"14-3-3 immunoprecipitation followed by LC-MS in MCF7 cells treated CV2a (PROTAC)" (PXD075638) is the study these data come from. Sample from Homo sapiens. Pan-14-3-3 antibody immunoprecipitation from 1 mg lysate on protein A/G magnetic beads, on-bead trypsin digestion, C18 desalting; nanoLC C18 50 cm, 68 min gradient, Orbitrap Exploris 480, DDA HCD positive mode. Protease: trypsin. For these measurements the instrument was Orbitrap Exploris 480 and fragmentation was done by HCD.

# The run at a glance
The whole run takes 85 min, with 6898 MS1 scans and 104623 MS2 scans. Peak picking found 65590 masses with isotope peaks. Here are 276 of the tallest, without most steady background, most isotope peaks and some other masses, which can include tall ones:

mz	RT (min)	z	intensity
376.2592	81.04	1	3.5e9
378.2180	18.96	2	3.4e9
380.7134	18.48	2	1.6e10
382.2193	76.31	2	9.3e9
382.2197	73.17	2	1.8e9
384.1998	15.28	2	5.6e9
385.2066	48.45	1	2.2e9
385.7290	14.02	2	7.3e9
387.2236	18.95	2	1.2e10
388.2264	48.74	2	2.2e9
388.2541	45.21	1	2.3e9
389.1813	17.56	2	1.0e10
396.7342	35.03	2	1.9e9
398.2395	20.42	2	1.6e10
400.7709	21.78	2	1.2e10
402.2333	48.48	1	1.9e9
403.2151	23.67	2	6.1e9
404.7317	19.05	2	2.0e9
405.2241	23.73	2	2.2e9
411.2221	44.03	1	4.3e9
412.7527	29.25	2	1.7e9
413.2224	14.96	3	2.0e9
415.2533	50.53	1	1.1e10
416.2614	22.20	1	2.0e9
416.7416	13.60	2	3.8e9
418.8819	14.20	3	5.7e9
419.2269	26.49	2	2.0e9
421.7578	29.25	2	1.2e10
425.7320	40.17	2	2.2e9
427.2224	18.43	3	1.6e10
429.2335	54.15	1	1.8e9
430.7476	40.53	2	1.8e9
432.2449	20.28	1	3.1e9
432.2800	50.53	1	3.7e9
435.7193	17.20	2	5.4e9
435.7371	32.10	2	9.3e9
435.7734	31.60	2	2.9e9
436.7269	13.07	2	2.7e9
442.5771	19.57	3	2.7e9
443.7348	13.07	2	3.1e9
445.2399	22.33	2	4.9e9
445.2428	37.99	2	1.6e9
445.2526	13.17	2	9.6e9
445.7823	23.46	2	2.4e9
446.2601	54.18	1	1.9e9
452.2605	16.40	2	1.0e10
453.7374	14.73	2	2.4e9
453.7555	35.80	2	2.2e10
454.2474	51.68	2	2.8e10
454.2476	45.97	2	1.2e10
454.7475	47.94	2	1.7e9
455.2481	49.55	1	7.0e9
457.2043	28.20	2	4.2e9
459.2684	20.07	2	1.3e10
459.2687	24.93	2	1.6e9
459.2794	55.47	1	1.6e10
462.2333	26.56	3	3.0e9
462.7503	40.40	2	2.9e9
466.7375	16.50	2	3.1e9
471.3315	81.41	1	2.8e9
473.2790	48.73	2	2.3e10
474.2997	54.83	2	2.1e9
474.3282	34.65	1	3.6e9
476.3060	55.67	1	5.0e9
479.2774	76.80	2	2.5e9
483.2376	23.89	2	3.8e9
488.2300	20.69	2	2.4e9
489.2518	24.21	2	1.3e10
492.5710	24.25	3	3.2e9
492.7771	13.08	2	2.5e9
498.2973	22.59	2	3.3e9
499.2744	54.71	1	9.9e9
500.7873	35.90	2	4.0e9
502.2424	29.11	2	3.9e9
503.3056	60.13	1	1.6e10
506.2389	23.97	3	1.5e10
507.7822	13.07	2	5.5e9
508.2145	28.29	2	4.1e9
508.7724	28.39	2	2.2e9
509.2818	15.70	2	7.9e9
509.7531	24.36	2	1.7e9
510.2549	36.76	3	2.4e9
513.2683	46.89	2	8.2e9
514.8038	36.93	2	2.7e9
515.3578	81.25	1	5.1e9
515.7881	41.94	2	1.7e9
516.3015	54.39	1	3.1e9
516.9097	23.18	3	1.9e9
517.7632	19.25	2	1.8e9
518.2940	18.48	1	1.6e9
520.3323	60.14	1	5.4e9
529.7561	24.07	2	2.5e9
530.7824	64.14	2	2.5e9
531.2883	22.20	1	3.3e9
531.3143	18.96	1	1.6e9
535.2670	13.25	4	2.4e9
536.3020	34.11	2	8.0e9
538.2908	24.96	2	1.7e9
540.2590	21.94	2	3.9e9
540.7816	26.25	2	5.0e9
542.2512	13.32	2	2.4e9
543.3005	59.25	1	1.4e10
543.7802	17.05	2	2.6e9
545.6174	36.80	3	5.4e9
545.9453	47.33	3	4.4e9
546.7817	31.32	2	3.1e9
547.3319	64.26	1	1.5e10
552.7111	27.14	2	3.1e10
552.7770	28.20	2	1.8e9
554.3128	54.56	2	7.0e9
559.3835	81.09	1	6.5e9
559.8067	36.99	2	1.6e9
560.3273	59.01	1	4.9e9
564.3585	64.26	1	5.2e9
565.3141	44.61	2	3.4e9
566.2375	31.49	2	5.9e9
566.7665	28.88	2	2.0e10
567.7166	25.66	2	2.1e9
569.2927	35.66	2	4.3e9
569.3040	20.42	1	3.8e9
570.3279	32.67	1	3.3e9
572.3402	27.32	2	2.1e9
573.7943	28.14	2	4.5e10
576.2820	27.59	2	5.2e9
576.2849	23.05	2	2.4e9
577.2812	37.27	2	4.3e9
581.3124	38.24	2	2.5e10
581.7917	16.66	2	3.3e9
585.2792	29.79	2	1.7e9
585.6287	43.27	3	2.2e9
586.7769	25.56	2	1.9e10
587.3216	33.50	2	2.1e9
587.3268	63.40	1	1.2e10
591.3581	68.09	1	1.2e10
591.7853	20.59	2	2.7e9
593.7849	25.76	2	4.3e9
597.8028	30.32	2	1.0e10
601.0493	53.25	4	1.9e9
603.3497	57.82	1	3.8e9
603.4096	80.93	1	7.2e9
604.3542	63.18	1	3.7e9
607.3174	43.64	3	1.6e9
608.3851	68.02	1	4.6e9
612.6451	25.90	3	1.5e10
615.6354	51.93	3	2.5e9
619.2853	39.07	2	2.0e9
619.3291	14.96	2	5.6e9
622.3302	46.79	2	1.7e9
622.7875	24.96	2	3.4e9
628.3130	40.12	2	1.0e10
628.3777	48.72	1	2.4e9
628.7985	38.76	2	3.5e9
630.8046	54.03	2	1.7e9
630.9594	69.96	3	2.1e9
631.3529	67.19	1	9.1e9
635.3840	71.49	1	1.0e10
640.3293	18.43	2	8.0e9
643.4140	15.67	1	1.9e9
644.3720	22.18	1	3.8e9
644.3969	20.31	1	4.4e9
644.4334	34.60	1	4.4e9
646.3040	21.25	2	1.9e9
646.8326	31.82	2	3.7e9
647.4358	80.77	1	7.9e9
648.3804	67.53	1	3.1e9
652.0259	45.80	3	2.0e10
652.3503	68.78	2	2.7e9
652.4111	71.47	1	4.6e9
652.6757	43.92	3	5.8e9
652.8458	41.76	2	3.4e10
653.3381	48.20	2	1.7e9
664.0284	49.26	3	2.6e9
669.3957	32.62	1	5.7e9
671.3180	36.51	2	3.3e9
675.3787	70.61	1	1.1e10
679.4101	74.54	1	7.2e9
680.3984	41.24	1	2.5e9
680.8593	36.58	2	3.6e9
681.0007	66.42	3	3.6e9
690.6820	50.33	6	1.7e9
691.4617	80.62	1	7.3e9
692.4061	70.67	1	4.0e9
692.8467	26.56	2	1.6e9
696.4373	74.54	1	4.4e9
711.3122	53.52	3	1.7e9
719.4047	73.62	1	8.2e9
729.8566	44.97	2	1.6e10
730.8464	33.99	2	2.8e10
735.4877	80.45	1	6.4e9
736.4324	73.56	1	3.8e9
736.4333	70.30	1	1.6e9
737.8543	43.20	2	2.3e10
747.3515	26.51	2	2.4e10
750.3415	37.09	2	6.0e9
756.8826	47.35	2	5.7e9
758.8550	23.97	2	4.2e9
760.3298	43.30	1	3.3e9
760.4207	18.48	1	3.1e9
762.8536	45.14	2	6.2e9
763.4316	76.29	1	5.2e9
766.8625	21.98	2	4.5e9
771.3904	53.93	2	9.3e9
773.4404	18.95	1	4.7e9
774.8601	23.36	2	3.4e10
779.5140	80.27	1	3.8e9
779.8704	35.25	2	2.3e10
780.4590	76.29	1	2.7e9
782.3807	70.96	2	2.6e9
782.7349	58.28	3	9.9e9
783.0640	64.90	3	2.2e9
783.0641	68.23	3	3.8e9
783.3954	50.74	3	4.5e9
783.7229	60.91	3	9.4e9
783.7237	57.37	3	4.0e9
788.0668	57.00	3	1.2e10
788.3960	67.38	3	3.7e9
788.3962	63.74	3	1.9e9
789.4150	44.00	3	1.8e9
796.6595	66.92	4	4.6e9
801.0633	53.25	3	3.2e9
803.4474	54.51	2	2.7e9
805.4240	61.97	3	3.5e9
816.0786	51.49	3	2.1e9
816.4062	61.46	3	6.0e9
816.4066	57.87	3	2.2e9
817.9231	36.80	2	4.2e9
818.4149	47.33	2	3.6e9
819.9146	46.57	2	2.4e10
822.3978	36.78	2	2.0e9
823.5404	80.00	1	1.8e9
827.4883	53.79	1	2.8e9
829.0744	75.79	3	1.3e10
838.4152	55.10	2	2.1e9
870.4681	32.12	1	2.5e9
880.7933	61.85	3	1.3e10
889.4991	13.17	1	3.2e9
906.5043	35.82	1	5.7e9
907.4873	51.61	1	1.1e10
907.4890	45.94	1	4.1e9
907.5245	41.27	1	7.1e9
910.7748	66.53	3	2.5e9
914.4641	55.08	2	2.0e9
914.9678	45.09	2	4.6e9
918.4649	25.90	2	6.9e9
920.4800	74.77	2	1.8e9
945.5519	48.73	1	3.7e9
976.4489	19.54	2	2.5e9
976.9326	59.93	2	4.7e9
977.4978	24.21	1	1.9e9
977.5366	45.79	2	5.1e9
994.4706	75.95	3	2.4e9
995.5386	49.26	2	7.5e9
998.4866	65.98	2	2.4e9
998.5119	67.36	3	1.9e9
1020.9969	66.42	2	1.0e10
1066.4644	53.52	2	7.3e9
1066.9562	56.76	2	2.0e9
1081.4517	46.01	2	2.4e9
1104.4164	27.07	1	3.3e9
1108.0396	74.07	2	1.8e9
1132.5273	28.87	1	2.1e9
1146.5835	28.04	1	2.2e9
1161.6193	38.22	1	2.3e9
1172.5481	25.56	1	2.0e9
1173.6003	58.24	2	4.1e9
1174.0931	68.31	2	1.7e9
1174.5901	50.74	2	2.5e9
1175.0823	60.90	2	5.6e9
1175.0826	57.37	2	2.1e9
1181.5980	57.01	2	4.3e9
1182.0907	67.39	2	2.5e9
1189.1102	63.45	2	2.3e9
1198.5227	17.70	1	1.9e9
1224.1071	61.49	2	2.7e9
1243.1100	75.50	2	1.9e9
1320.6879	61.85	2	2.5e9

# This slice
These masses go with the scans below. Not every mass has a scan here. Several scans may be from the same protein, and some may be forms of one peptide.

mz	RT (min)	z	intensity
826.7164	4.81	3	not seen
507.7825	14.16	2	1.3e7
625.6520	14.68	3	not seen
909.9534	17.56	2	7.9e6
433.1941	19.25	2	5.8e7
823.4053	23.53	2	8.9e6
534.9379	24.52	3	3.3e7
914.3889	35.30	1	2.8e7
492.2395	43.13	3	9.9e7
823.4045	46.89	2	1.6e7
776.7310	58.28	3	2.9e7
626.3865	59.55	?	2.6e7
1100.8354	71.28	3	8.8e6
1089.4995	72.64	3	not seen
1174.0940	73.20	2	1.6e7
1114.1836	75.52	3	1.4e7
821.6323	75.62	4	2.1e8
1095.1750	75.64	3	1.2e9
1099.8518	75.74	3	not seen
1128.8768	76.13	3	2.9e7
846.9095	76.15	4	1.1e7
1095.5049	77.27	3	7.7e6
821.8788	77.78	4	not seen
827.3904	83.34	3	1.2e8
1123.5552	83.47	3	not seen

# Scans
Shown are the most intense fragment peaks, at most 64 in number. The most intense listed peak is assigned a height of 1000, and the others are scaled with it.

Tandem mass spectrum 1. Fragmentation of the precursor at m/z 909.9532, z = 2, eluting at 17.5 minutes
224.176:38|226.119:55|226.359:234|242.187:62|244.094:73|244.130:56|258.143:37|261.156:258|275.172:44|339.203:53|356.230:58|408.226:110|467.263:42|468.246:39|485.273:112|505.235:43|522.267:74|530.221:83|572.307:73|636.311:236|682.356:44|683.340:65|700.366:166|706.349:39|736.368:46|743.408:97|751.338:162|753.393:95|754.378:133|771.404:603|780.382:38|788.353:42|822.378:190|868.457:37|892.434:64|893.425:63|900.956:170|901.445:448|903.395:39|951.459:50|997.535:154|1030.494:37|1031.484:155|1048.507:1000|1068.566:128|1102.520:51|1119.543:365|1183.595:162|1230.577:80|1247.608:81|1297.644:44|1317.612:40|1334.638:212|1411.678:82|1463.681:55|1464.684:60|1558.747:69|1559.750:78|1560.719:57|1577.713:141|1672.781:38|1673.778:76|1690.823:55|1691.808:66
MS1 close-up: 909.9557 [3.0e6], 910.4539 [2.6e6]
Hits: not identified

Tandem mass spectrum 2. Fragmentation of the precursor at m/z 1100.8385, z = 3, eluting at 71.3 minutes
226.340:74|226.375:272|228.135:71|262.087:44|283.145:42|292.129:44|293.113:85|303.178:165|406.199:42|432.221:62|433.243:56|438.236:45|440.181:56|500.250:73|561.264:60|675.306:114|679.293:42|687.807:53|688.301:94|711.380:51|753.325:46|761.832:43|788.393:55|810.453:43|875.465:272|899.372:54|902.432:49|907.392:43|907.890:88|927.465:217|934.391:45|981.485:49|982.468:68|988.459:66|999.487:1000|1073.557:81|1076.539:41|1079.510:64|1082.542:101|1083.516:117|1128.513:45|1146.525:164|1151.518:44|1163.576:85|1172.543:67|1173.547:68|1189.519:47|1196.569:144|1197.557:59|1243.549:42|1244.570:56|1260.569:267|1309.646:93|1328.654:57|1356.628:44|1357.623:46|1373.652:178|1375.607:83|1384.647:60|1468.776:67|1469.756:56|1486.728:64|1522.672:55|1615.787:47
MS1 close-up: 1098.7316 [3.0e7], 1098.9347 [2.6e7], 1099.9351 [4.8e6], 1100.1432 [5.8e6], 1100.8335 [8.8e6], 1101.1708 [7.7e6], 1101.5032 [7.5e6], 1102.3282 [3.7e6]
Hits:
1. ADNN(deam)FNKEQQNAFYEILNM(ox)PNLNEEQR, 30%
2. ADNNFN(deam)KEQQNAFYEILNM(ox)PNLNEEQR, 30%
3. ADN(deam)NFNKEQQNAFYEILNM(ox)PNLNEEQR, 25%
4. ADNNFNKEQQN(deam)AFYEILNM(ox)PNLNEEQR, 10%
Fragment assignments under the best match: 303.178: y2, 432.221: y3, 561.264: y4, 675.306: y5, 788.393: y6, 902.432: y7, 999.487: y8, 500.250: y8++, 1146.525: y9, 1260.569: y10, 1373.652: y11, 1486.728: y12, 1615.787: y13, 934.391: b8, 1375.607: b12, 688.301: b12++, 1522.672: b13, 761.832: b13++, 907.890: b15++, 1151.518: b19++, 981.485: y8-H2O, 982.468: y8-NH3, 1128.513: y9-H2O, 1196.569: y10-CH4SO, 1243.549: y10-NH3, 1309.646: y11-CH4SO, 1356.628: y11-NH3, 679.293: b12-H2O++, 753.325: b13-NH3++, 899.372: b15-NH3++, 1079.510: p-CH4SO+++, 228.135: LN internal, 262.087: NM(ox) internal, 293.113: YE internal, 406.199: YEI internal, 440.181: FYE internal, 1357.623: y11-NH3 isotope

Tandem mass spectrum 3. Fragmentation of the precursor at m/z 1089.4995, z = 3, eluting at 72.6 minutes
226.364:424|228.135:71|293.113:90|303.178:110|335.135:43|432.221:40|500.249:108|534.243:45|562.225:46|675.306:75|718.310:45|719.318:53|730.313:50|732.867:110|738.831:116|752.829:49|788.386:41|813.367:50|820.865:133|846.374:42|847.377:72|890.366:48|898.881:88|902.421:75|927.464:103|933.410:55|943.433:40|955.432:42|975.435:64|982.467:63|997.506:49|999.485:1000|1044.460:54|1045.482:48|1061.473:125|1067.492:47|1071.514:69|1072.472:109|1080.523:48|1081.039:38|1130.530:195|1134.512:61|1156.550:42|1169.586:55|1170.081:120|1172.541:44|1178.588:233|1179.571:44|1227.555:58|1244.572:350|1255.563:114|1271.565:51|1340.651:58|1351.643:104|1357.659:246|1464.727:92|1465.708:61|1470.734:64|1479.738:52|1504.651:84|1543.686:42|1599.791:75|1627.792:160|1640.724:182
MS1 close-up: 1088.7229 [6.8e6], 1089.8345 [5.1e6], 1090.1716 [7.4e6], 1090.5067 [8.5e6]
Hits:
1. ADNNFNKEQQN(-nh3)AFYEILNMPNLNEEQR, 45%
2. ADNNFNKEQQ(-nh3)NAFYEILNMPNLNEEQR, 25%
3. other, 30%
Fragment assignments under the best match: 303.178: y2, 432.221: y3, 675.306: y5, 788.386: y6, 902.421: y7, 999.485: y8, 500.249: y8++, 1130.530: y9, 1244.572: y10, 1357.659: y11, 1470.734: y12, 1599.791: y13, 562.225: b5, 933.410: b8, 1061.473: b9, 1504.651: b13, 752.829: b13++, 898.881: b15++, 955.432: b16++, 1134.512: b19++, 982.467: y8-NH3, 1227.555: y10-NH3, 1340.651: y11-NH3, 890.366: b15-NH3++, 228.135: LN internal, 293.113: YE internal

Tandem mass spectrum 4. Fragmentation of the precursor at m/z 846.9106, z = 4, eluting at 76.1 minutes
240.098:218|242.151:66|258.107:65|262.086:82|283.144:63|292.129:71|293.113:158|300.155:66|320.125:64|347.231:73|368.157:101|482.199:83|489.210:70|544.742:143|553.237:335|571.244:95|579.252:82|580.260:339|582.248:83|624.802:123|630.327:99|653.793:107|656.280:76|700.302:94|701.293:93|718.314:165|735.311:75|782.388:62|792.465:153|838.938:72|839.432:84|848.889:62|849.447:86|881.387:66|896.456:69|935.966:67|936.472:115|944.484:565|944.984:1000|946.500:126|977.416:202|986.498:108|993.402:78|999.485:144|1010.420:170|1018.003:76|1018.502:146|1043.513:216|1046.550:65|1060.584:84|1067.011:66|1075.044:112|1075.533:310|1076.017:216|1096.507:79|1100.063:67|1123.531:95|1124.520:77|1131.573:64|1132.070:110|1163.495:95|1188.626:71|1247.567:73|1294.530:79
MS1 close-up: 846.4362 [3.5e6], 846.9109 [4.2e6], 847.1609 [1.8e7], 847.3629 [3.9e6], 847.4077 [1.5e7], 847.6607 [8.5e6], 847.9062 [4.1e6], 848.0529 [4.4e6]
Hits:
1. EQQNAFYEILNM(ox)PNLNEEQRN(deam)GFIQSLK, 75%
2. EQQNAFYEILNM(ox)PNLN(deam)EEQRNGFIQSLK, 10%
3. other, 15%
Fragment assignments under the best match: 347.231: y3, 792.465: y7, 782.388: y13++, 838.938: y14++, 944.484: y16++, 1018.003: y17++, 1131.573: y19++, 258.107: b2, 571.244: b5, 718.314: b6, 881.387: b7, 1010.420: b8, 1046.550: y9-NH3, 935.966: y16-NH3++, 240.098: b2-H2O, 368.157: b3-H2O, 482.199: b4-H2O, 553.237: b5-H2O, 700.302: b6-H2O, 701.293: b6-NH3, 993.402: b8-NH3, 320.125: N(deam)GF internal, 936.472: y16-NH3++ isotope, 944.984: y16++ isotope, 1018.502: y17++ isotope, 1132.070: y19++ isotope

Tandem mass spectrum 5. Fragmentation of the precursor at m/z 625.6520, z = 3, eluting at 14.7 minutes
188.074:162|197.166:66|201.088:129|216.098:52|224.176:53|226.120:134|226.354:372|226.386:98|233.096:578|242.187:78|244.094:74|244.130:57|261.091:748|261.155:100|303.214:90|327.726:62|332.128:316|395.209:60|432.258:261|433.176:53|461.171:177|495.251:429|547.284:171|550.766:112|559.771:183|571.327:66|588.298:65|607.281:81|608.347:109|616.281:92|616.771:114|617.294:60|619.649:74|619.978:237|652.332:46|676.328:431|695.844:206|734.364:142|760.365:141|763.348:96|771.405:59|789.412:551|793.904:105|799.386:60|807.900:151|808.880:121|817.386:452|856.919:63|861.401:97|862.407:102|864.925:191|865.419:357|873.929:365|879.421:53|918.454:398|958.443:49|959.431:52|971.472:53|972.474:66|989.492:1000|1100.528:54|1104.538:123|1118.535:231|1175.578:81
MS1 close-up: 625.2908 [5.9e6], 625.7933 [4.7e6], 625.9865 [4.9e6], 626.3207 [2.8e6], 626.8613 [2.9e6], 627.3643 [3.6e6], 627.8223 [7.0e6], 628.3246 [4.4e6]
Hits:
1. KLNESQAPK(cam)ADNNFNK, 60%
2. KLNESQAPKAD(cam)NNFNK, 10%
3. other, 30%
Fragment assignments under the best match: 261.155: y2, 1104.538: y9, 1175.578: y10, 588.298: y10++, 652.332: y11++, 695.844: y12++, 760.365: y13++, 817.386: y14++, 873.929: y15++, 242.187: b2, 771.405: b7, 734.364: b13++, 807.900: b14++, 864.925: b15++, 244.130: y2-NH3, 989.492: y8-H2O, 495.251: y8-H2O++, 808.880: y14-NH3++, 865.419: y15-NH3++, 224.176: b2-H2O, 799.386: b14-NH3++, 619.649: p-H2O+++, 619.978: p-NH3+++, 216.098: SQ internal, 244.094: NE internal

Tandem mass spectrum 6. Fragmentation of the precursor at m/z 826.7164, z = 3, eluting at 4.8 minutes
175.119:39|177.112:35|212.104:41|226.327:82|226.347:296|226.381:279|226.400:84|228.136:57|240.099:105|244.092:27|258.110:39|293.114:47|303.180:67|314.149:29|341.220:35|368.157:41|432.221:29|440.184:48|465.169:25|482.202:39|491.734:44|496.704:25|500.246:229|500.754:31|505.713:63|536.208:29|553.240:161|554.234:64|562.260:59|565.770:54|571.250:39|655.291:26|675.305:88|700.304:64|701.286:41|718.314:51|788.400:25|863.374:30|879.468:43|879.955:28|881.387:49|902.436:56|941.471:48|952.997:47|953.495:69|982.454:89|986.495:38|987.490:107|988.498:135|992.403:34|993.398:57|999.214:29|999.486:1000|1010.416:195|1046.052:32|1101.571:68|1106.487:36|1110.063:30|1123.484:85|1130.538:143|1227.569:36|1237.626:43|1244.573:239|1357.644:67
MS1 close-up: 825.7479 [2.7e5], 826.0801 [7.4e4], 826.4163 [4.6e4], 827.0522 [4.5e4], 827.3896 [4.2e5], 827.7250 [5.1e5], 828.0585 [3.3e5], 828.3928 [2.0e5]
Hits: no reliable match

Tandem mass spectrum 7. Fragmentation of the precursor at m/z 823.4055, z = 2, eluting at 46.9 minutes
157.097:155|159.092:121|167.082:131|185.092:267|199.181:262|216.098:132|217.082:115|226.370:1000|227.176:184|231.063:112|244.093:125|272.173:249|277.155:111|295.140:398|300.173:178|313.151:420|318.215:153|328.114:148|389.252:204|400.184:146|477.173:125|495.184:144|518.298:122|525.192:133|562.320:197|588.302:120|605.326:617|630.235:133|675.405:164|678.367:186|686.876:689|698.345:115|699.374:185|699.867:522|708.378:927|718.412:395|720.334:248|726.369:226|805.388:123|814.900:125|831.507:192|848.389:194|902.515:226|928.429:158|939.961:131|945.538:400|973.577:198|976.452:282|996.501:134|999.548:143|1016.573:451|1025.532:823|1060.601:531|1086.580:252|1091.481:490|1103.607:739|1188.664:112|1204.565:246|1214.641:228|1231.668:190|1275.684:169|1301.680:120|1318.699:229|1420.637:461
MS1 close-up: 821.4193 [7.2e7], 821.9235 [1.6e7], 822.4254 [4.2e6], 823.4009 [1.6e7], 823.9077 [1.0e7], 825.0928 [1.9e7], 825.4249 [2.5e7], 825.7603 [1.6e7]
Hits:
1. DDPSQSTNVLGEAK(cam)K, 25%
2. DDPSQSTNVLGE(cam)AKK, 10%
3. other, 65%
Fragment assignments under the best match: 1016.573: y9, 1103.607: y10, 1231.668: y11, 1318.699: y12, 708.378: y13++, 231.063: b2, 328.114: b3, 630.235: b6, 999.548: y9-NH3, 1086.580: y10-NH3, 1214.641: y11-NH3, 1301.680: y12-NH3, 699.374: y13-H2O++, 699.867: y13-NH3++, 525.192: b5-H2O, 814.900: p-NH3++, 295.140: PSQ-H2O internal, 313.151: PSQ internal, 400.184: PSQS internal

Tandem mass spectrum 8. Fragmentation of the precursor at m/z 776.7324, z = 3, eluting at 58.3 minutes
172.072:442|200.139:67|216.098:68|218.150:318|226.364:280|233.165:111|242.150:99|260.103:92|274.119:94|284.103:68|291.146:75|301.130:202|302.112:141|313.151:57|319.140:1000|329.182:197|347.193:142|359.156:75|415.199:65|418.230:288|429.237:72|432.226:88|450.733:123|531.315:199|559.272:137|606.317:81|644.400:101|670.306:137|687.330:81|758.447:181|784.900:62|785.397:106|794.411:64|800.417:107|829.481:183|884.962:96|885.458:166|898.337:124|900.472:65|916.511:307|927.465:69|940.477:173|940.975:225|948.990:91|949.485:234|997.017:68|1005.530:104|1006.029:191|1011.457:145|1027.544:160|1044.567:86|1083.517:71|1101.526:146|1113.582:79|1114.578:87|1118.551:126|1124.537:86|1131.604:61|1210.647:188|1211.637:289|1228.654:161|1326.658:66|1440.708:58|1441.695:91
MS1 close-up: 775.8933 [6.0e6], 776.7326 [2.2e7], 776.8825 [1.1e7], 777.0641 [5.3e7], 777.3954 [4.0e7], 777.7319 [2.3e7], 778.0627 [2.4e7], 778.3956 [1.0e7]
Hits:
1. NGFIQSLKDDPS(-h2o)QSANLLAEAK, 50%
2. NGFIQSLKD(-h2o)DPSQSANLLAEAK, 20%
3. NGFIQSLKDD(-h2o)PSQSANLLAEAK, 15%
4. other, 15%
Fragment assignments under the best match: 218.150: y2, 347.193: y3, 418.230: y4, 531.315: y5, 644.400: y6, 758.447: y7, 829.481: y8, 916.511: y9, 1044.567: y10, 1113.582: y11, 1210.647: y12, 1440.708: y14, 784.900: y15++, 884.962: y17++, 948.990: y18++, 1005.530: y19++, 172.072: b2, 319.140: b3, 432.226: b4, 1118.551: b10, 200.139: y2-H2O, 329.182: y3-H2O, 1027.544: y10-NH3, 940.477: y18-NH3++, 997.017: y19-NH3++, 301.130: b3-H2O, 302.112: b3-NH3, 415.199: b4-NH3, 1101.526: b10-NH3, 291.146: a3, 216.098: QS internal, 242.150: IQ internal, 359.156: KDD internal, 785.397: y15++ isotope, 885.458: y17++ isotope, 940.975: y18-NH3++ isotope, 1006.029: y19++ isotope, 1114.578: y11 isotope

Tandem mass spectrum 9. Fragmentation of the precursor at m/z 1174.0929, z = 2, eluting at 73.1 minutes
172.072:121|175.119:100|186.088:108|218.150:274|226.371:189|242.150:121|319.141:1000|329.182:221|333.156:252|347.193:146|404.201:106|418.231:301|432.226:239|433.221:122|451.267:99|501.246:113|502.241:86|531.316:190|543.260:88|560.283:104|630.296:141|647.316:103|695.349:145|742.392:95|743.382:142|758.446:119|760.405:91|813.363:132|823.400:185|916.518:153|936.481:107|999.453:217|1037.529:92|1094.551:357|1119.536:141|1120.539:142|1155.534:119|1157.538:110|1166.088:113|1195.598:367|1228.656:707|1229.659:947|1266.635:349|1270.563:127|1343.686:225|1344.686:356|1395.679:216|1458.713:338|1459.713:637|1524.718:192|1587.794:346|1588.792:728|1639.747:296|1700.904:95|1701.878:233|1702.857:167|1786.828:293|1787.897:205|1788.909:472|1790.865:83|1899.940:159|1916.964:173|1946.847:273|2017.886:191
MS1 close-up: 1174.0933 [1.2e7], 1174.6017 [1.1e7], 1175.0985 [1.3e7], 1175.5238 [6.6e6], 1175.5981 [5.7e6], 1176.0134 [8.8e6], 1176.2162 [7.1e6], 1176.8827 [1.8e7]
Hits: unidentified

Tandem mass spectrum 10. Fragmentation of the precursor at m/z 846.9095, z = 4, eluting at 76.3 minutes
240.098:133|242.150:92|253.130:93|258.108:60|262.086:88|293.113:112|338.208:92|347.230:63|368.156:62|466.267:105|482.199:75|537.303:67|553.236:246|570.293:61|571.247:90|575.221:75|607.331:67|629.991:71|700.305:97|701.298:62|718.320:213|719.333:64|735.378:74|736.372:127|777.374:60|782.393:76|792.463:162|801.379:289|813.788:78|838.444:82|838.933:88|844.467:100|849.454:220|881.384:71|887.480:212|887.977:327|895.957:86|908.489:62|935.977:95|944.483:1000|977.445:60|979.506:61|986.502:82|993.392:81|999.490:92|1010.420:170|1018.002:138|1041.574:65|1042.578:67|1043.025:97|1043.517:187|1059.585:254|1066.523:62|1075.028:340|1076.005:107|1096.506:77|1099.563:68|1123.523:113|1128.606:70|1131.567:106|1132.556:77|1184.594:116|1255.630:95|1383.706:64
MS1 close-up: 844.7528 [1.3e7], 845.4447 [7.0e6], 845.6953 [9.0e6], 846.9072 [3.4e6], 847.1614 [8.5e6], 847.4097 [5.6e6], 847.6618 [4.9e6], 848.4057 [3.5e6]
Hits:
1. EQQNAFYEILNM(ox)PNLNEEQRN(deam)GFIQSLK, 85%
2. EQQNAFYEILNM(ox)PNLN(deam)EEQRNGFIQSLK, 10%
Fragment assignments under the best match: 347.230: y3, 792.463: y7, 782.393: y13++, 838.933: y14++, 895.957: y15++, 944.483: y16++, 629.991: y16+++, 1018.002: y17++, 1075.028: y18++, 1131.567: y19++, 258.108: b2, 571.247: b5, 718.320: b6, 881.384: b7, 1010.420: b8, 1123.523: b9, 935.977: y16-NH3++, 1043.025: y18-CH4SO++, 1066.523: y18-NH3++, 1099.563: y19-CH4SO++, 240.098: b2-H2O, 368.156: b3-H2O, 482.199: b4-H2O, 553.236: b5-H2O, 700.305: b6-H2O, 701.298: b6-NH3, 993.392: b8-NH3, 242.150: IQ internal, 262.086: NM(ox) internal, 293.113: YE internal

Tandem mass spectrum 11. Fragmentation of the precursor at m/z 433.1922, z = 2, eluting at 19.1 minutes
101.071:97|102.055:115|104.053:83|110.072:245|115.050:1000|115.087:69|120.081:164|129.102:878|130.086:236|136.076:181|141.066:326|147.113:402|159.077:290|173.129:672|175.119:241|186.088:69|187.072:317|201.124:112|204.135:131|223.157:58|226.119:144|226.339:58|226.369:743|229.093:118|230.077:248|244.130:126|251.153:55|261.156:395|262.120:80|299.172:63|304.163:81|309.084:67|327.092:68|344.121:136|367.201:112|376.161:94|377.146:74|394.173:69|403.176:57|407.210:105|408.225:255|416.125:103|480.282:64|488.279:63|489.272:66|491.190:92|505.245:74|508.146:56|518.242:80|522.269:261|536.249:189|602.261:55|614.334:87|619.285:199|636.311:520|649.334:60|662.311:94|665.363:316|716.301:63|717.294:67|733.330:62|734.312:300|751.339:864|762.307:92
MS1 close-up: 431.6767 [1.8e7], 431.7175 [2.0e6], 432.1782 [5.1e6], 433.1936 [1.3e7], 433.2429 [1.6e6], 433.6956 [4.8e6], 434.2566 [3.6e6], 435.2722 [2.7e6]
Hits:
1. (carb)-ADNNFNK, 90%
Fragment assignments: 147.113: y1, 261.156: y2, 408.225: y3, 522.269: y4, 636.311: y5, 751.339: y6, 115.050: b1, 230.077: b2, 344.121: b3, 129.102: y1-H2O, 130.086: y1-NH3, 244.130: y2-NH3, 505.245: y4-NH3, 619.285: y5-NH3, 733.330: y6-H2O, 734.312: y6-NH3, 327.092: b3-NH3, 229.093: NN internal, 262.120: NF internal, 376.161: NNF internal, 491.190: DNNF internal, 120.081: Imm-F

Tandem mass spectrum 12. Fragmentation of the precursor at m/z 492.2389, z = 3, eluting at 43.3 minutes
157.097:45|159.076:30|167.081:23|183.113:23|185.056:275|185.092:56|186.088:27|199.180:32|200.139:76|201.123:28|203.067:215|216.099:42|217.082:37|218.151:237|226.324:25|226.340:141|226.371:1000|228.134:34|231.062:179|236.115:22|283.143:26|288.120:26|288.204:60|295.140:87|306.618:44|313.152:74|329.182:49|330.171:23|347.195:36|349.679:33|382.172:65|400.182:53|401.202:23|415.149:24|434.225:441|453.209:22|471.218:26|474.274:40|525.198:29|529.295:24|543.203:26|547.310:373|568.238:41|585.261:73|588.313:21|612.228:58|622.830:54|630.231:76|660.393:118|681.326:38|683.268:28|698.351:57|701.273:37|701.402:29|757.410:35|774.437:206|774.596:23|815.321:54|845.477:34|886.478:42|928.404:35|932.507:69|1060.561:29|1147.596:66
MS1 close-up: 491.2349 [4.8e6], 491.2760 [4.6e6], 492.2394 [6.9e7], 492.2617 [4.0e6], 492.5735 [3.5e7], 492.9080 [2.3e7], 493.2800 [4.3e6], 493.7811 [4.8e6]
Hits: unknown

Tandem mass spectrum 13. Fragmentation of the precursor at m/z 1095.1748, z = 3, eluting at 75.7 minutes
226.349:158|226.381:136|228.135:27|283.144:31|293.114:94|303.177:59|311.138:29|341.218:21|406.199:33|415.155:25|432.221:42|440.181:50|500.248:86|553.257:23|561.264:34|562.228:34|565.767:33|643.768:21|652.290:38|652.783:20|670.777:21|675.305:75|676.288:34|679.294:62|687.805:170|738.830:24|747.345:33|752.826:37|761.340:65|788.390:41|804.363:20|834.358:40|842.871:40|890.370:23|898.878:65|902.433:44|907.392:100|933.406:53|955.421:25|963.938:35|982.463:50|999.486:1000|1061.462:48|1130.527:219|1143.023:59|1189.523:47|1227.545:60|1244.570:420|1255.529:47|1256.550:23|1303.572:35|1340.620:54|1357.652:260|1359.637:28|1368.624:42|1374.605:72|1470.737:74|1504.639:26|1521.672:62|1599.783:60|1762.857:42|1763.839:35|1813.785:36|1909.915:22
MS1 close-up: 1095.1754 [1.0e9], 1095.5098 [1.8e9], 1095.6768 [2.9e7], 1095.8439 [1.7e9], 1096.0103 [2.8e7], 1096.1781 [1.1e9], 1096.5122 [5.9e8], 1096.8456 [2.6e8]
Hits:
1. ADNNFNKEQQNAFYEILNMPNLNEEQR, 99%
Fragment assignments: 303.177: y2, 432.221: y3, 561.264: y4, 675.305: y5, 788.390: y6, 902.433: y7, 999.486: y8, 500.248: y8++, 1130.527: y9, 565.767: y9++, 1244.570: y10, 1357.652: y11, 1470.737: y12, 1599.783: y13, 1762.857: y14, 1909.915: y15, 415.155: b4, 562.228: b5, 804.363: b7, 933.406: b8, 1061.462: b9, 1189.523: b10, 1303.572: b11, 652.290: b11++, 1374.605: b12, 687.805: b12++, 1521.672: b13, 761.340: b13++, 842.871: b14++, 1813.785: b15, 907.392: b15++, 963.938: b16++, 1143.023: b19++, 982.463: y8-NH3, 1227.545: y10-NH3, 1340.620: y11-NH3, 643.768: b11-NH3++, 679.294: b12-NH3++, 1504.639: b13-NH3, 752.826: b13-NH3++, 834.358: b14-NH3++, 898.878: b15-NH3++, 955.421: b16-NH3++, 228.135: LN internal, 283.144: FY-CO internal, 293.114: YE internal, 311.138: FY internal, 341.218: ILN internal, 406.199: YEI internal, 440.181: FYE internal

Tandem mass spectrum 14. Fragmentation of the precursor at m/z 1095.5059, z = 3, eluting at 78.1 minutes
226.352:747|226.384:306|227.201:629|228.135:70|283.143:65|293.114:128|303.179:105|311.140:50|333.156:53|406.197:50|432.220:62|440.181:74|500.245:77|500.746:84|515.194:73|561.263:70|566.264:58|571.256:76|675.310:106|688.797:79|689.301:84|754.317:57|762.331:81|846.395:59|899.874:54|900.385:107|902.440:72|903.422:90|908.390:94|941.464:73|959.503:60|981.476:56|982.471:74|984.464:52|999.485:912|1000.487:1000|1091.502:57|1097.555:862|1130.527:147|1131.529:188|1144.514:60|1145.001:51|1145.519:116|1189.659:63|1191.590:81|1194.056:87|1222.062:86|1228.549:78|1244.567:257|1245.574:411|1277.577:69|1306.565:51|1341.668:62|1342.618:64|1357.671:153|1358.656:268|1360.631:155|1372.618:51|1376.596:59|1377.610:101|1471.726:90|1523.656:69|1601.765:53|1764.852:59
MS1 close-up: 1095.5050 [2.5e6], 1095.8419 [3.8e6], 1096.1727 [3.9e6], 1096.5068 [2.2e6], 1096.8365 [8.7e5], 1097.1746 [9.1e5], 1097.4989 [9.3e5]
Hits:
1. ADNNFNKEQQNAFYEILN(deam)MPNLNEEQR, 40%
2. ADNNFNKEQQNAFYEILNMPN(deam)LNEEQR, 30%
3. other, 30%
Fragment assignments under the best match: 303.179: y2, 432.220: y3, 561.263: y4, 675.310: y5, 902.440: y7, 999.485: y8, 500.245: y8++, 1130.527: y9, 1245.574: y10, 1358.656: y11, 1471.726: y12, 981.476: y8-H2O, 982.471: y8-NH3, 1228.549: y10-NH3, 333.156: NAF internal, 406.197: YEI internal, 440.181: FYE internal, 500.746: y8++ isotope, 1000.487: y8 isotope, 1131.529: y9 isotope

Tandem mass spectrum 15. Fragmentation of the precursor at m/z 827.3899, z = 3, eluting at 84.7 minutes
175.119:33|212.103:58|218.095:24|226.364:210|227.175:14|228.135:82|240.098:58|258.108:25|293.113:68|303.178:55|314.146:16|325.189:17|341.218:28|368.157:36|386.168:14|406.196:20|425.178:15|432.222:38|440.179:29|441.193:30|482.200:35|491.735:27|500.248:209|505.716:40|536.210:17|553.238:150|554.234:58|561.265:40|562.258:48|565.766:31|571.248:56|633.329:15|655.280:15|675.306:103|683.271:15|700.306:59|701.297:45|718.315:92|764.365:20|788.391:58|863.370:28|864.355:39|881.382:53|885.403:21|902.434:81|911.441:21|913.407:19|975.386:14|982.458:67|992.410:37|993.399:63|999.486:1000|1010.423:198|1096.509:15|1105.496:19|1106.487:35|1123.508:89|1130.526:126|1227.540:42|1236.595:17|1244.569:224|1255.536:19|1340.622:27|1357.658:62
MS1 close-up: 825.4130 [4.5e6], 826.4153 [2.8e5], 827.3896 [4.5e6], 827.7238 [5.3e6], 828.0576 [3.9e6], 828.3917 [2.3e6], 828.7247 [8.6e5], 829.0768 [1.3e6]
Against scan 13, this peptide measures about 803.35 Da lighter. Recurring here: scan 13's y6, y7, y8, y8++, y9, y9++, y10 and y11. Shifted by that mass: scan 13's b9 to 258.108 (b2 here), b10 to 386.168 (b3 here), b12 to 571.248 (b5 here), b13 to 718.315 (b6 here), b15 to 1010.423 (b8 here).
Hits:
1. EQQNAFYEILNMPNLNEEQR, 99%
Fragment assignments: 175.119: y1, 303.178: y2, 432.222: y3, 561.265: y4, 675.306: y5, 788.391: y6, 902.434: y7, 999.486: y8, 500.248: y8++, 1130.526: y9, 565.766: y9++, 1244.569: y10, 1357.658: y11, 258.108: b2, 386.168: b3, 571.248: b5, 718.315: b6, 881.382: b7, 1010.423: b8, 1123.508: b9, 1236.595: b10, 885.403: y7-NH3, 982.458: y8-NH3, 491.735: y8-NH3++, 1227.540: y10-NH3, 1340.622: y11-NH3, 240.098: b2-H2O, 368.157: b3-H2O, 482.200: b4-H2O, 553.238: b5-H2O, 700.306: b6-H2O, 701.297: b6-NH3, 863.370: b7-H2O, 864.355: b7-NH3, 992.410: b8-H2O, 993.399: b8-NH3, 1105.496: b9-H2O, 1106.487: b9-NH3, 212.103: PN internal, 227.175: IL internal, 228.135: LN internal, 293.113: YE internal, 314.146: QNA internal, 325.189: PNL internal, 341.218: ILN internal, 406.196: YEI internal, 440.179: FYE internal

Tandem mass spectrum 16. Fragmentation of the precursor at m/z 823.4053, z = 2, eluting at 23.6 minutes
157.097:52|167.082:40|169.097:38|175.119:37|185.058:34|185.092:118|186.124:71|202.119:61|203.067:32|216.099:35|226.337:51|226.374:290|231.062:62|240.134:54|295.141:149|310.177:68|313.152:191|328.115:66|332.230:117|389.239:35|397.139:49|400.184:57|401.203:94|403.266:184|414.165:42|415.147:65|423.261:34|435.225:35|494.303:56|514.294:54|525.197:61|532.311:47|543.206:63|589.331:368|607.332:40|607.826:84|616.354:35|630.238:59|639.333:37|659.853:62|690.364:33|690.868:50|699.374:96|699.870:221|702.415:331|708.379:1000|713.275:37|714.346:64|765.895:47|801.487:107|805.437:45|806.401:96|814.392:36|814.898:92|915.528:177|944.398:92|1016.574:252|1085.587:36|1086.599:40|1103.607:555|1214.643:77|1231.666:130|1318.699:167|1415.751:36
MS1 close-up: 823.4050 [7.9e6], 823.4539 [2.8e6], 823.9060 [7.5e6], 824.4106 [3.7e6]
Hits:
1. DDPSQSTNVLGEAK(cam)K, 45%
2. DDPSQSTNVLGEAKK(cam), 30%
3. other, 25%
Fragment assignments under the best match: 332.230: y2, 403.266: y3, 532.311: y4, 589.331: y5, 702.415: y6, 801.487: y7, 915.528: y8, 1016.574: y9, 1103.607: y10, 1231.666: y11, 1318.699: y12, 659.853: y12++, 1415.751: y13, 708.379: y13++, 765.895: y14++, 231.062: b2, 328.115: b3, 415.147: b4, 543.206: b5, 630.238: b6, 944.398: b9, 1214.643: y11-NH3, 607.332: y11-H2O++, 607.826: y11-NH3++, 699.374: y13-H2O++, 699.870: y13-NH3++, 397.139: b4-H2O, 525.197: b5-H2O, 713.275: b7-H2O, 203.067: a2, 814.898: p-NH3++, 157.097: PS-CO internal, 167.082: PS-H2O internal, 185.092: PS internal, 216.099: SQ internal, 295.141: PSQ-H2O internal, 313.152: PSQ internal, 400.184: PSQS internal

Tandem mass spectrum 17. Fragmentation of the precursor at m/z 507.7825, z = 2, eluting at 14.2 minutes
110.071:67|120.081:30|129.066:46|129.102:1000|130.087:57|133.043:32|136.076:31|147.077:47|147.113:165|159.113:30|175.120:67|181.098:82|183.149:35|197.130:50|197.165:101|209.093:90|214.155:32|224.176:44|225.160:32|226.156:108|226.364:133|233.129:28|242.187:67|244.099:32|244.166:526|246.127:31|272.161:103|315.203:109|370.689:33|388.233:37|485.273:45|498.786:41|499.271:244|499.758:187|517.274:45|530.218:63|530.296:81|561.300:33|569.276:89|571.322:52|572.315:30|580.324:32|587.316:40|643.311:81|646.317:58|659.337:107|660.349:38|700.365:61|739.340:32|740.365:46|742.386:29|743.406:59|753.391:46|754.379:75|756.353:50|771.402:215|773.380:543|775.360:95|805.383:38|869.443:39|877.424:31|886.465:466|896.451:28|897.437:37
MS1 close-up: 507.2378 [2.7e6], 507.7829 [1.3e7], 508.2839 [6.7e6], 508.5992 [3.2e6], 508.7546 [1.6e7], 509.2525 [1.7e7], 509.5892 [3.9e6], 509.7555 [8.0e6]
Hits:
1. KLNESQAPK, 99%
Fragment assignments: 147.113: y1, 244.166: y2, 315.203: y3, 530.296: y5, 659.337: y6, 773.380: y7, 886.465: y8, 242.187: b2, 485.273: b4, 700.365: b6, 771.402: b7, 129.102: y1-H2O, 130.087: y1-NH3, 226.156: y2-H2O, 756.353: y7-NH3, 869.443: y8-NH3, 224.176: b2-H2O, 225.160: b2-NH3, 753.391: b7-H2O, 754.379: b7-NH3, 743.406: a7, 499.271: p-NH3++

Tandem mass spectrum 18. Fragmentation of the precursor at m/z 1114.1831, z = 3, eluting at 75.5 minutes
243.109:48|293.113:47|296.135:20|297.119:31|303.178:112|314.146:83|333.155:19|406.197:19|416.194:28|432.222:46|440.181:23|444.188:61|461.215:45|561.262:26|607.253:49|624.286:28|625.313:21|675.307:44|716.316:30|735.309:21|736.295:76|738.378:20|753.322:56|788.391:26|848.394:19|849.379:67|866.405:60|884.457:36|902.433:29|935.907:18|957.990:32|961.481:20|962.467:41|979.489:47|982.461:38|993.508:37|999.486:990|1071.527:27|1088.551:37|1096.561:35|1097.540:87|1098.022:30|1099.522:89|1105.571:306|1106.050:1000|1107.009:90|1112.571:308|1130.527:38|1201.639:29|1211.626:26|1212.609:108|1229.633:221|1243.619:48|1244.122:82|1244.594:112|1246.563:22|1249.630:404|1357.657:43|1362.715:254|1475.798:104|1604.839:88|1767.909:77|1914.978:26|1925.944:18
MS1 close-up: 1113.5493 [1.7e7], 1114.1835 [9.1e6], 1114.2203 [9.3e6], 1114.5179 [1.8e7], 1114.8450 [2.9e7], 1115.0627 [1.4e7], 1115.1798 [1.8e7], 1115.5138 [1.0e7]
Compared with scan 13, the neutral mass is about 57.02 Da heavier. Recurring here: that scan's y3, y4, y5, y6, y7, y8, y9 and y11. Moved by the same mass, divided by the ion's charge: that scan's b12++ to 716.316, b15++ to 935.907.
Hits:
1. (cam)-ADNNFNKEQQNAFYEILNMPNLNEEQR, 50%
2. ADNNFNK(cam)EQQNAFYEILNMPNLNEEQR, 15%
3. ADNNFNKE(cam)QQNAFYEILNMPNLNEEQR, 5%
4. other, 30%
Fragment assignments under the best match: 303.178: y2, 432.222: y3, 561.262: y4, 675.307: y5, 788.391: y6, 902.433: y7, 999.486: y8, 1130.527: y9, 1357.657: y11, 716.316: b12++, 935.907: b15++, 982.461: y8-NH3, 314.146: QNA internal, 333.155: NAF internal, 406.197: YEI internal, 440.181: FYE internal, 461.215: QNAF internal

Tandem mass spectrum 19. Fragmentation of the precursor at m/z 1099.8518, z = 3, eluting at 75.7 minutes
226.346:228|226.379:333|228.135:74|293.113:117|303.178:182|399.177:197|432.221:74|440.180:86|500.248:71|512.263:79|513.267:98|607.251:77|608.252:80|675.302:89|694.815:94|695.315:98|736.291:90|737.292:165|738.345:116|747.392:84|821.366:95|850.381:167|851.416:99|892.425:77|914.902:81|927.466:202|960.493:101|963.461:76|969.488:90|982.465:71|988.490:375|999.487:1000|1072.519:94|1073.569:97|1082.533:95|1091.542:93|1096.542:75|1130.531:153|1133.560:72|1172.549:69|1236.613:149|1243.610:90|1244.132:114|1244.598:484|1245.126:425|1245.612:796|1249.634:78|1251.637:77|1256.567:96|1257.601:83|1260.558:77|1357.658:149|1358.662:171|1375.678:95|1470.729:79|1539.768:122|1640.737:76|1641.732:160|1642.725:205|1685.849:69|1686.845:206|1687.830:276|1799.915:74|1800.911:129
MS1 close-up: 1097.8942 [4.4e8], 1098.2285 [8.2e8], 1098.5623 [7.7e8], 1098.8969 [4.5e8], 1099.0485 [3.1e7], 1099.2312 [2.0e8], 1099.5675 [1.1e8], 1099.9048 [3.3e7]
Hits: no reliable match

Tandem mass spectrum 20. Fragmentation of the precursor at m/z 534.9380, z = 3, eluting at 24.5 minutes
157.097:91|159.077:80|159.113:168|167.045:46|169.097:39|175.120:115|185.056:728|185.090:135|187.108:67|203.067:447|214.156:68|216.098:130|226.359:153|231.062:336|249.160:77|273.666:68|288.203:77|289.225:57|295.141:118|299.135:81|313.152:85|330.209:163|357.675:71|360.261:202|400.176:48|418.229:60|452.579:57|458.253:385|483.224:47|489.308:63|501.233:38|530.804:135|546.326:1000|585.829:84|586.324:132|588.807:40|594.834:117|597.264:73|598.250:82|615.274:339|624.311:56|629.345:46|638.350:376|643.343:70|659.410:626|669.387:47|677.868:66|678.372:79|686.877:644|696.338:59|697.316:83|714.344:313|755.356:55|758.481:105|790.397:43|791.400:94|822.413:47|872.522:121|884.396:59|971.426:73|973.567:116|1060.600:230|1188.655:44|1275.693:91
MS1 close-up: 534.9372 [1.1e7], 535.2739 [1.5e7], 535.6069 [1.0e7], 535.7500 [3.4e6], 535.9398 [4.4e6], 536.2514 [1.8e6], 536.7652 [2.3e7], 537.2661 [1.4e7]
Hits:
1. DDPSQSTNVLGEAK(me)K, 80%
2. DDPSQSTNVLGEAKK(me), 10%
Fragment assignments under the best match: 289.225: y2, 360.261: y3, 489.308: y4, 546.326: y5, 273.666: y5++, 659.410: y6, 330.209: y6++, 758.481: y7, 872.522: y8, 973.567: y9, 1060.600: y10, 530.804: y10++, 1188.655: y11, 594.834: y11++, 1275.693: y12, 638.350: y12++, 686.877: y13++, 458.253: y13+++, 231.062: b2, 585.829: y11-H2O++, 586.324: y11-NH3++, 629.345: y12-H2O++, 677.868: y13-H2O++, 203.067: a2, 214.156: AK(me) internal, 216.098: SQ internal, 295.141: PSQ-H2O internal, 313.152: PSQ internal, 501.233: PSQST internal, 615.274: PSQSTN internal, 678.372: y13-H2O++ isotope

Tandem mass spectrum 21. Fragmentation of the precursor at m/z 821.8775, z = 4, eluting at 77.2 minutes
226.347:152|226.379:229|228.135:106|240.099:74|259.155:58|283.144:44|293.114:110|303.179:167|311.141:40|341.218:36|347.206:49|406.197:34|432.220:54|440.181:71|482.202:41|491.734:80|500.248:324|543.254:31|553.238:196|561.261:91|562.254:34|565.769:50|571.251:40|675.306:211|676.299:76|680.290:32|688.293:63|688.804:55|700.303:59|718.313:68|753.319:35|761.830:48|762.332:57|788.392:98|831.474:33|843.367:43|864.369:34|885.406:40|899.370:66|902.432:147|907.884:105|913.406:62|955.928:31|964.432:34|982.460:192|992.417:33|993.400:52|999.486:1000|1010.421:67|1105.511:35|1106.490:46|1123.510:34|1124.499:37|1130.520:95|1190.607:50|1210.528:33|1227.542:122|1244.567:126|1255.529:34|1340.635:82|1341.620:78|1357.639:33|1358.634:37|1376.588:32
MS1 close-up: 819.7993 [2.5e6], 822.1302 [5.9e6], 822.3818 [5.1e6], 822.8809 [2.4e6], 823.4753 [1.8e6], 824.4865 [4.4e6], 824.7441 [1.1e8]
Hits:
1. ADNN(deam)FNKEQQNAFYEILNMPNLNEEQR, 25%
2. ADN(deam)NFNKEQQNAFYEILNMPNLNEEQR, 25%
3. ADNNFN(deam)KEQQNAFYEILNMPNLNEEQR, 20%
4. ADNNFNKEQQN(deam)AFYEILNMPNLNEEQR, 20%
Fragment assignments under the best match: 303.179: y2, 432.220: y3, 561.261: y4, 675.306: y5, 788.392: y6, 902.432: y7, 999.486: y8, 500.248: y8++, 1130.520: y9, 565.769: y9++, 1244.567: y10, 1357.639: y11, 688.293: b12++, 761.830: b13++, 843.367: b14++, 907.884: b15++, 964.432: b16++, 543.254: y4-H2O, 885.406: y7-NH3, 982.460: y8-NH3, 491.734: y8-NH3++, 1227.542: y10-NH3, 1340.635: y11-NH3, 753.319: b13-NH3++, 899.370: b15-NH3++, 955.928: b16-NH3++, 228.135: LN internal, 283.144: FY-CO internal, 293.114: YE internal, 311.141: FY internal, 341.218: ILN internal, 406.197: YEI internal, 440.181: FYE internal, 762.332: b13++ isotope, 1358.634: y11 isotope

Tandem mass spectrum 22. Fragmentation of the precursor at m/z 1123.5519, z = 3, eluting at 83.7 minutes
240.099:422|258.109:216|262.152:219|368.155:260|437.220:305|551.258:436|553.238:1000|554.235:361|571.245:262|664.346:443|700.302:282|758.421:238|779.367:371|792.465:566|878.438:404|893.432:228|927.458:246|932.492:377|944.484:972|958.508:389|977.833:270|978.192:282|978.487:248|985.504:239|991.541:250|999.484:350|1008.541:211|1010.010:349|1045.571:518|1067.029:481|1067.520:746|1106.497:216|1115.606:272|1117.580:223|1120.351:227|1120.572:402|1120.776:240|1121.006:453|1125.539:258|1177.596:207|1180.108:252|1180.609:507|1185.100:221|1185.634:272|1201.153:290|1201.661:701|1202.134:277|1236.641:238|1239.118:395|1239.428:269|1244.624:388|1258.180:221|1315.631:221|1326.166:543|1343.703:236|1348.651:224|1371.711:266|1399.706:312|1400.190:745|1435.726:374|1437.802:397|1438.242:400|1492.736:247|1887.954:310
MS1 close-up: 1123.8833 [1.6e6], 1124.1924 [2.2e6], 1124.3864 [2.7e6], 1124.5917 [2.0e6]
Compared with scan 10, this peptide measures about 15.98 Da lighter. The peaks in common include scan 10's b2, b5, y7 and y16++. Moved by the same mass, divided by the ion's charge: that scan's y17++ to 1010.010, y18++ to 1067.029.
Hits:
1. EQQNAFYEILNMPNLNEEQRN(deam)GFIQSLK, 75%
2. EQQNAFYEILNMPN(deam)LNEEQRNGFIQSLK, 5%
3. EQQNAFYEILNMPNLN(deam)EEQRNGFIQSLK, 5%
4. other, 15%
Fragment assignments under the best match: 792.465: y7, 1887.954: y16, 944.484: y16++, 1010.010: y17++, 1067.029: y18++, 1180.108: y20++, 1244.624: y21++, 1326.166: y22++, 1399.706: y23++, 258.109: b2, 571.245: b5, 1045.571: y9-H2O, 240.099: b2-H2O, 368.155: b3-H2O, 553.238: b5-H2O, 700.302: b6-H2O, 1106.497: b9-NH3, 1180.609: y20++ isotope

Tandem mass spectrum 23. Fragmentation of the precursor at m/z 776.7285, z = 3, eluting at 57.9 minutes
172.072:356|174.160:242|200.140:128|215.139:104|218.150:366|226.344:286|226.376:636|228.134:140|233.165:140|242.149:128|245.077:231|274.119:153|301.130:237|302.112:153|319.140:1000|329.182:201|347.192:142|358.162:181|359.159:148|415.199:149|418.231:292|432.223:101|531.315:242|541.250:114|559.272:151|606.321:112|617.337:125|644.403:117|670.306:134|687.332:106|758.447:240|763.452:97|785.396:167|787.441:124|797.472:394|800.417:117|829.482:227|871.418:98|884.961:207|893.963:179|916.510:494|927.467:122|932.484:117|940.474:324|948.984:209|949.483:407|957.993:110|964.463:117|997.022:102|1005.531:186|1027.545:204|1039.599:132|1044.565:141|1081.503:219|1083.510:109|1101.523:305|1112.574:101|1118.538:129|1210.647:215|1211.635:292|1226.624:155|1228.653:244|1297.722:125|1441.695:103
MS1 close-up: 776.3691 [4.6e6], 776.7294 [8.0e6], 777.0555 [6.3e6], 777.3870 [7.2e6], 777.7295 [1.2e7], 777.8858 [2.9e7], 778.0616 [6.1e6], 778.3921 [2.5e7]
Hits:
1. NGFIQSLKDDPS(-h2o)QSANLLAEAK, 35%
2. NGFIQS(-h2o)LKDDPSQSANLLAEAK, 20%
3. NGFIQSLKD(-h2o)DPSQSANLLAEAK, 15%
4. NGFIQSLKDD(-h2o)PSQSANLLAEAK, 15%
Fragment assignments under the best match: 218.150: y2, 347.192: y3, 418.231: y4, 531.315: y5, 644.403: y6, 758.447: y7, 829.482: y8, 916.510: y9, 1044.565: y10, 1210.647: y12, 884.961: y17++, 948.984: y18++, 1005.531: y19++, 172.072: b2, 319.140: b3, 432.223: b4, 1118.538: b10, 200.140: y2-H2O, 329.182: y3-H2O, 1027.545: y10-NH3, 940.474: y18-NH3++, 997.022: y19-NH3++, 301.130: b3-H2O, 302.112: b3-NH3, 415.199: b4-NH3, 1101.523: b10-NH3, 228.134: NL internal, 242.149: IQ internal, 359.159: KDD internal, 949.483: y18++ isotope

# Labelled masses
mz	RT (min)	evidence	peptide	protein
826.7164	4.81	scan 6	no label	-
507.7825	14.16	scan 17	KLNESQAPK	spa of Staphylococcus aureus, a contaminant
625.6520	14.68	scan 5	KLNESQAPK(cam)ADNNFNK (uncertain)	spa of Staphylococcus aureus, a contaminant, if the peptide is right
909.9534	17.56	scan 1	no label	-
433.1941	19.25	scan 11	(carb)-ADNNFNK	spa of Staphylococcus aureus, a contaminant
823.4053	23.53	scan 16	DDPSQSTNVLGEAK(cam)K (only a guess)	spa of Staphylococcus aureus, a contaminant, if the peptide is right
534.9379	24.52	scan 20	DDPSQSTNVLGEAK(me)K (site uncertain)	spa of Staphylococcus aureus, a contaminant
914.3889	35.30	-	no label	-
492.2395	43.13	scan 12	no label	-
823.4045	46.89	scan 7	DDPSQSTNVLGEAK(cam)K (only a guess)	spa of Staphylococcus aureus, a contaminant, if the peptide is right
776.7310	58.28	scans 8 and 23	NGFIQSLKDDPS(-h2o)QSANLLAEAK (site uncertain)	spa of Staphylococcus aureus, a contaminant
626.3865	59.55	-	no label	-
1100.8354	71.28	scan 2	ADNN(deam)FNKEQQNAFYEILNM(ox)PNLNEEQR (site uncertain)	spa of Staphylococcus aureus, a contaminant
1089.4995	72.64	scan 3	ADNNFNKEQQN(-nh3)AFYEILNMPNLNEEQR (only a guess)	spa of Staphylococcus aureus, a contaminant, if the peptide is right
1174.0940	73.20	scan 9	no label	-
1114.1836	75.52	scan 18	(cam)-ADNNFNKEQQNAFYEILNMPNLNEEQR (uncertain)	spa of Staphylococcus aureus, a contaminant, if the peptide is right
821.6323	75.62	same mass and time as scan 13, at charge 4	ADNNFNKEQQNAFYEILNMPNLNEEQR	spa of Staphylococcus aureus, a contaminant
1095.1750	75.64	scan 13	ADNNFNKEQQNAFYEILNMPNLNEEQR	spa of Staphylococcus aureus, a contaminant
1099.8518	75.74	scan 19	no label	-
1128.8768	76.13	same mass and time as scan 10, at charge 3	EQQNAFYEILNM(ox)PNLNEEQRN(deam)GFIQSLK (site uncertain)	spa of Staphylococcus aureus, a contaminant
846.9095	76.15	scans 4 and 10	EQQNAFYEILNM(ox)PNLNEEQRN(deam)GFIQSLK (site uncertain)	spa of Staphylococcus aureus, a contaminant
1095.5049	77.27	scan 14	ADNNFNKEQQNAFYEILN(deam)MPNLNEEQR (only a guess)	spa of Staphylococcus aureus, a contaminant, if the peptide is right
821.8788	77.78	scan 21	ADNN(deam)FNKEQQNAFYEILNMPNLNEEQR (site uncertain)	spa of Staphylococcus aureus, a contaminant
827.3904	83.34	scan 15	EQQNAFYEILNMPNLNEEQR	spa of Staphylococcus aureus, a contaminant
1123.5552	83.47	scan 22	EQQNAFYEILNMPNLNEEQRN(deam)GFIQSLK (site uncertain)	spa of Staphylococcus aureus, a contaminant

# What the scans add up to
- Scans 2, 4, 8, 10, 11, 13, 15, 17, 20, 21, 22 and 23: 7 peptides of Immunoglobulin G-binding protein A (spa, P38507, Staphylococcus aureus), a common contaminant. These scans cover residues 131-202 of its 508 residues. Scans 3, 5, 7, 14, 16 and 18 may belong here too.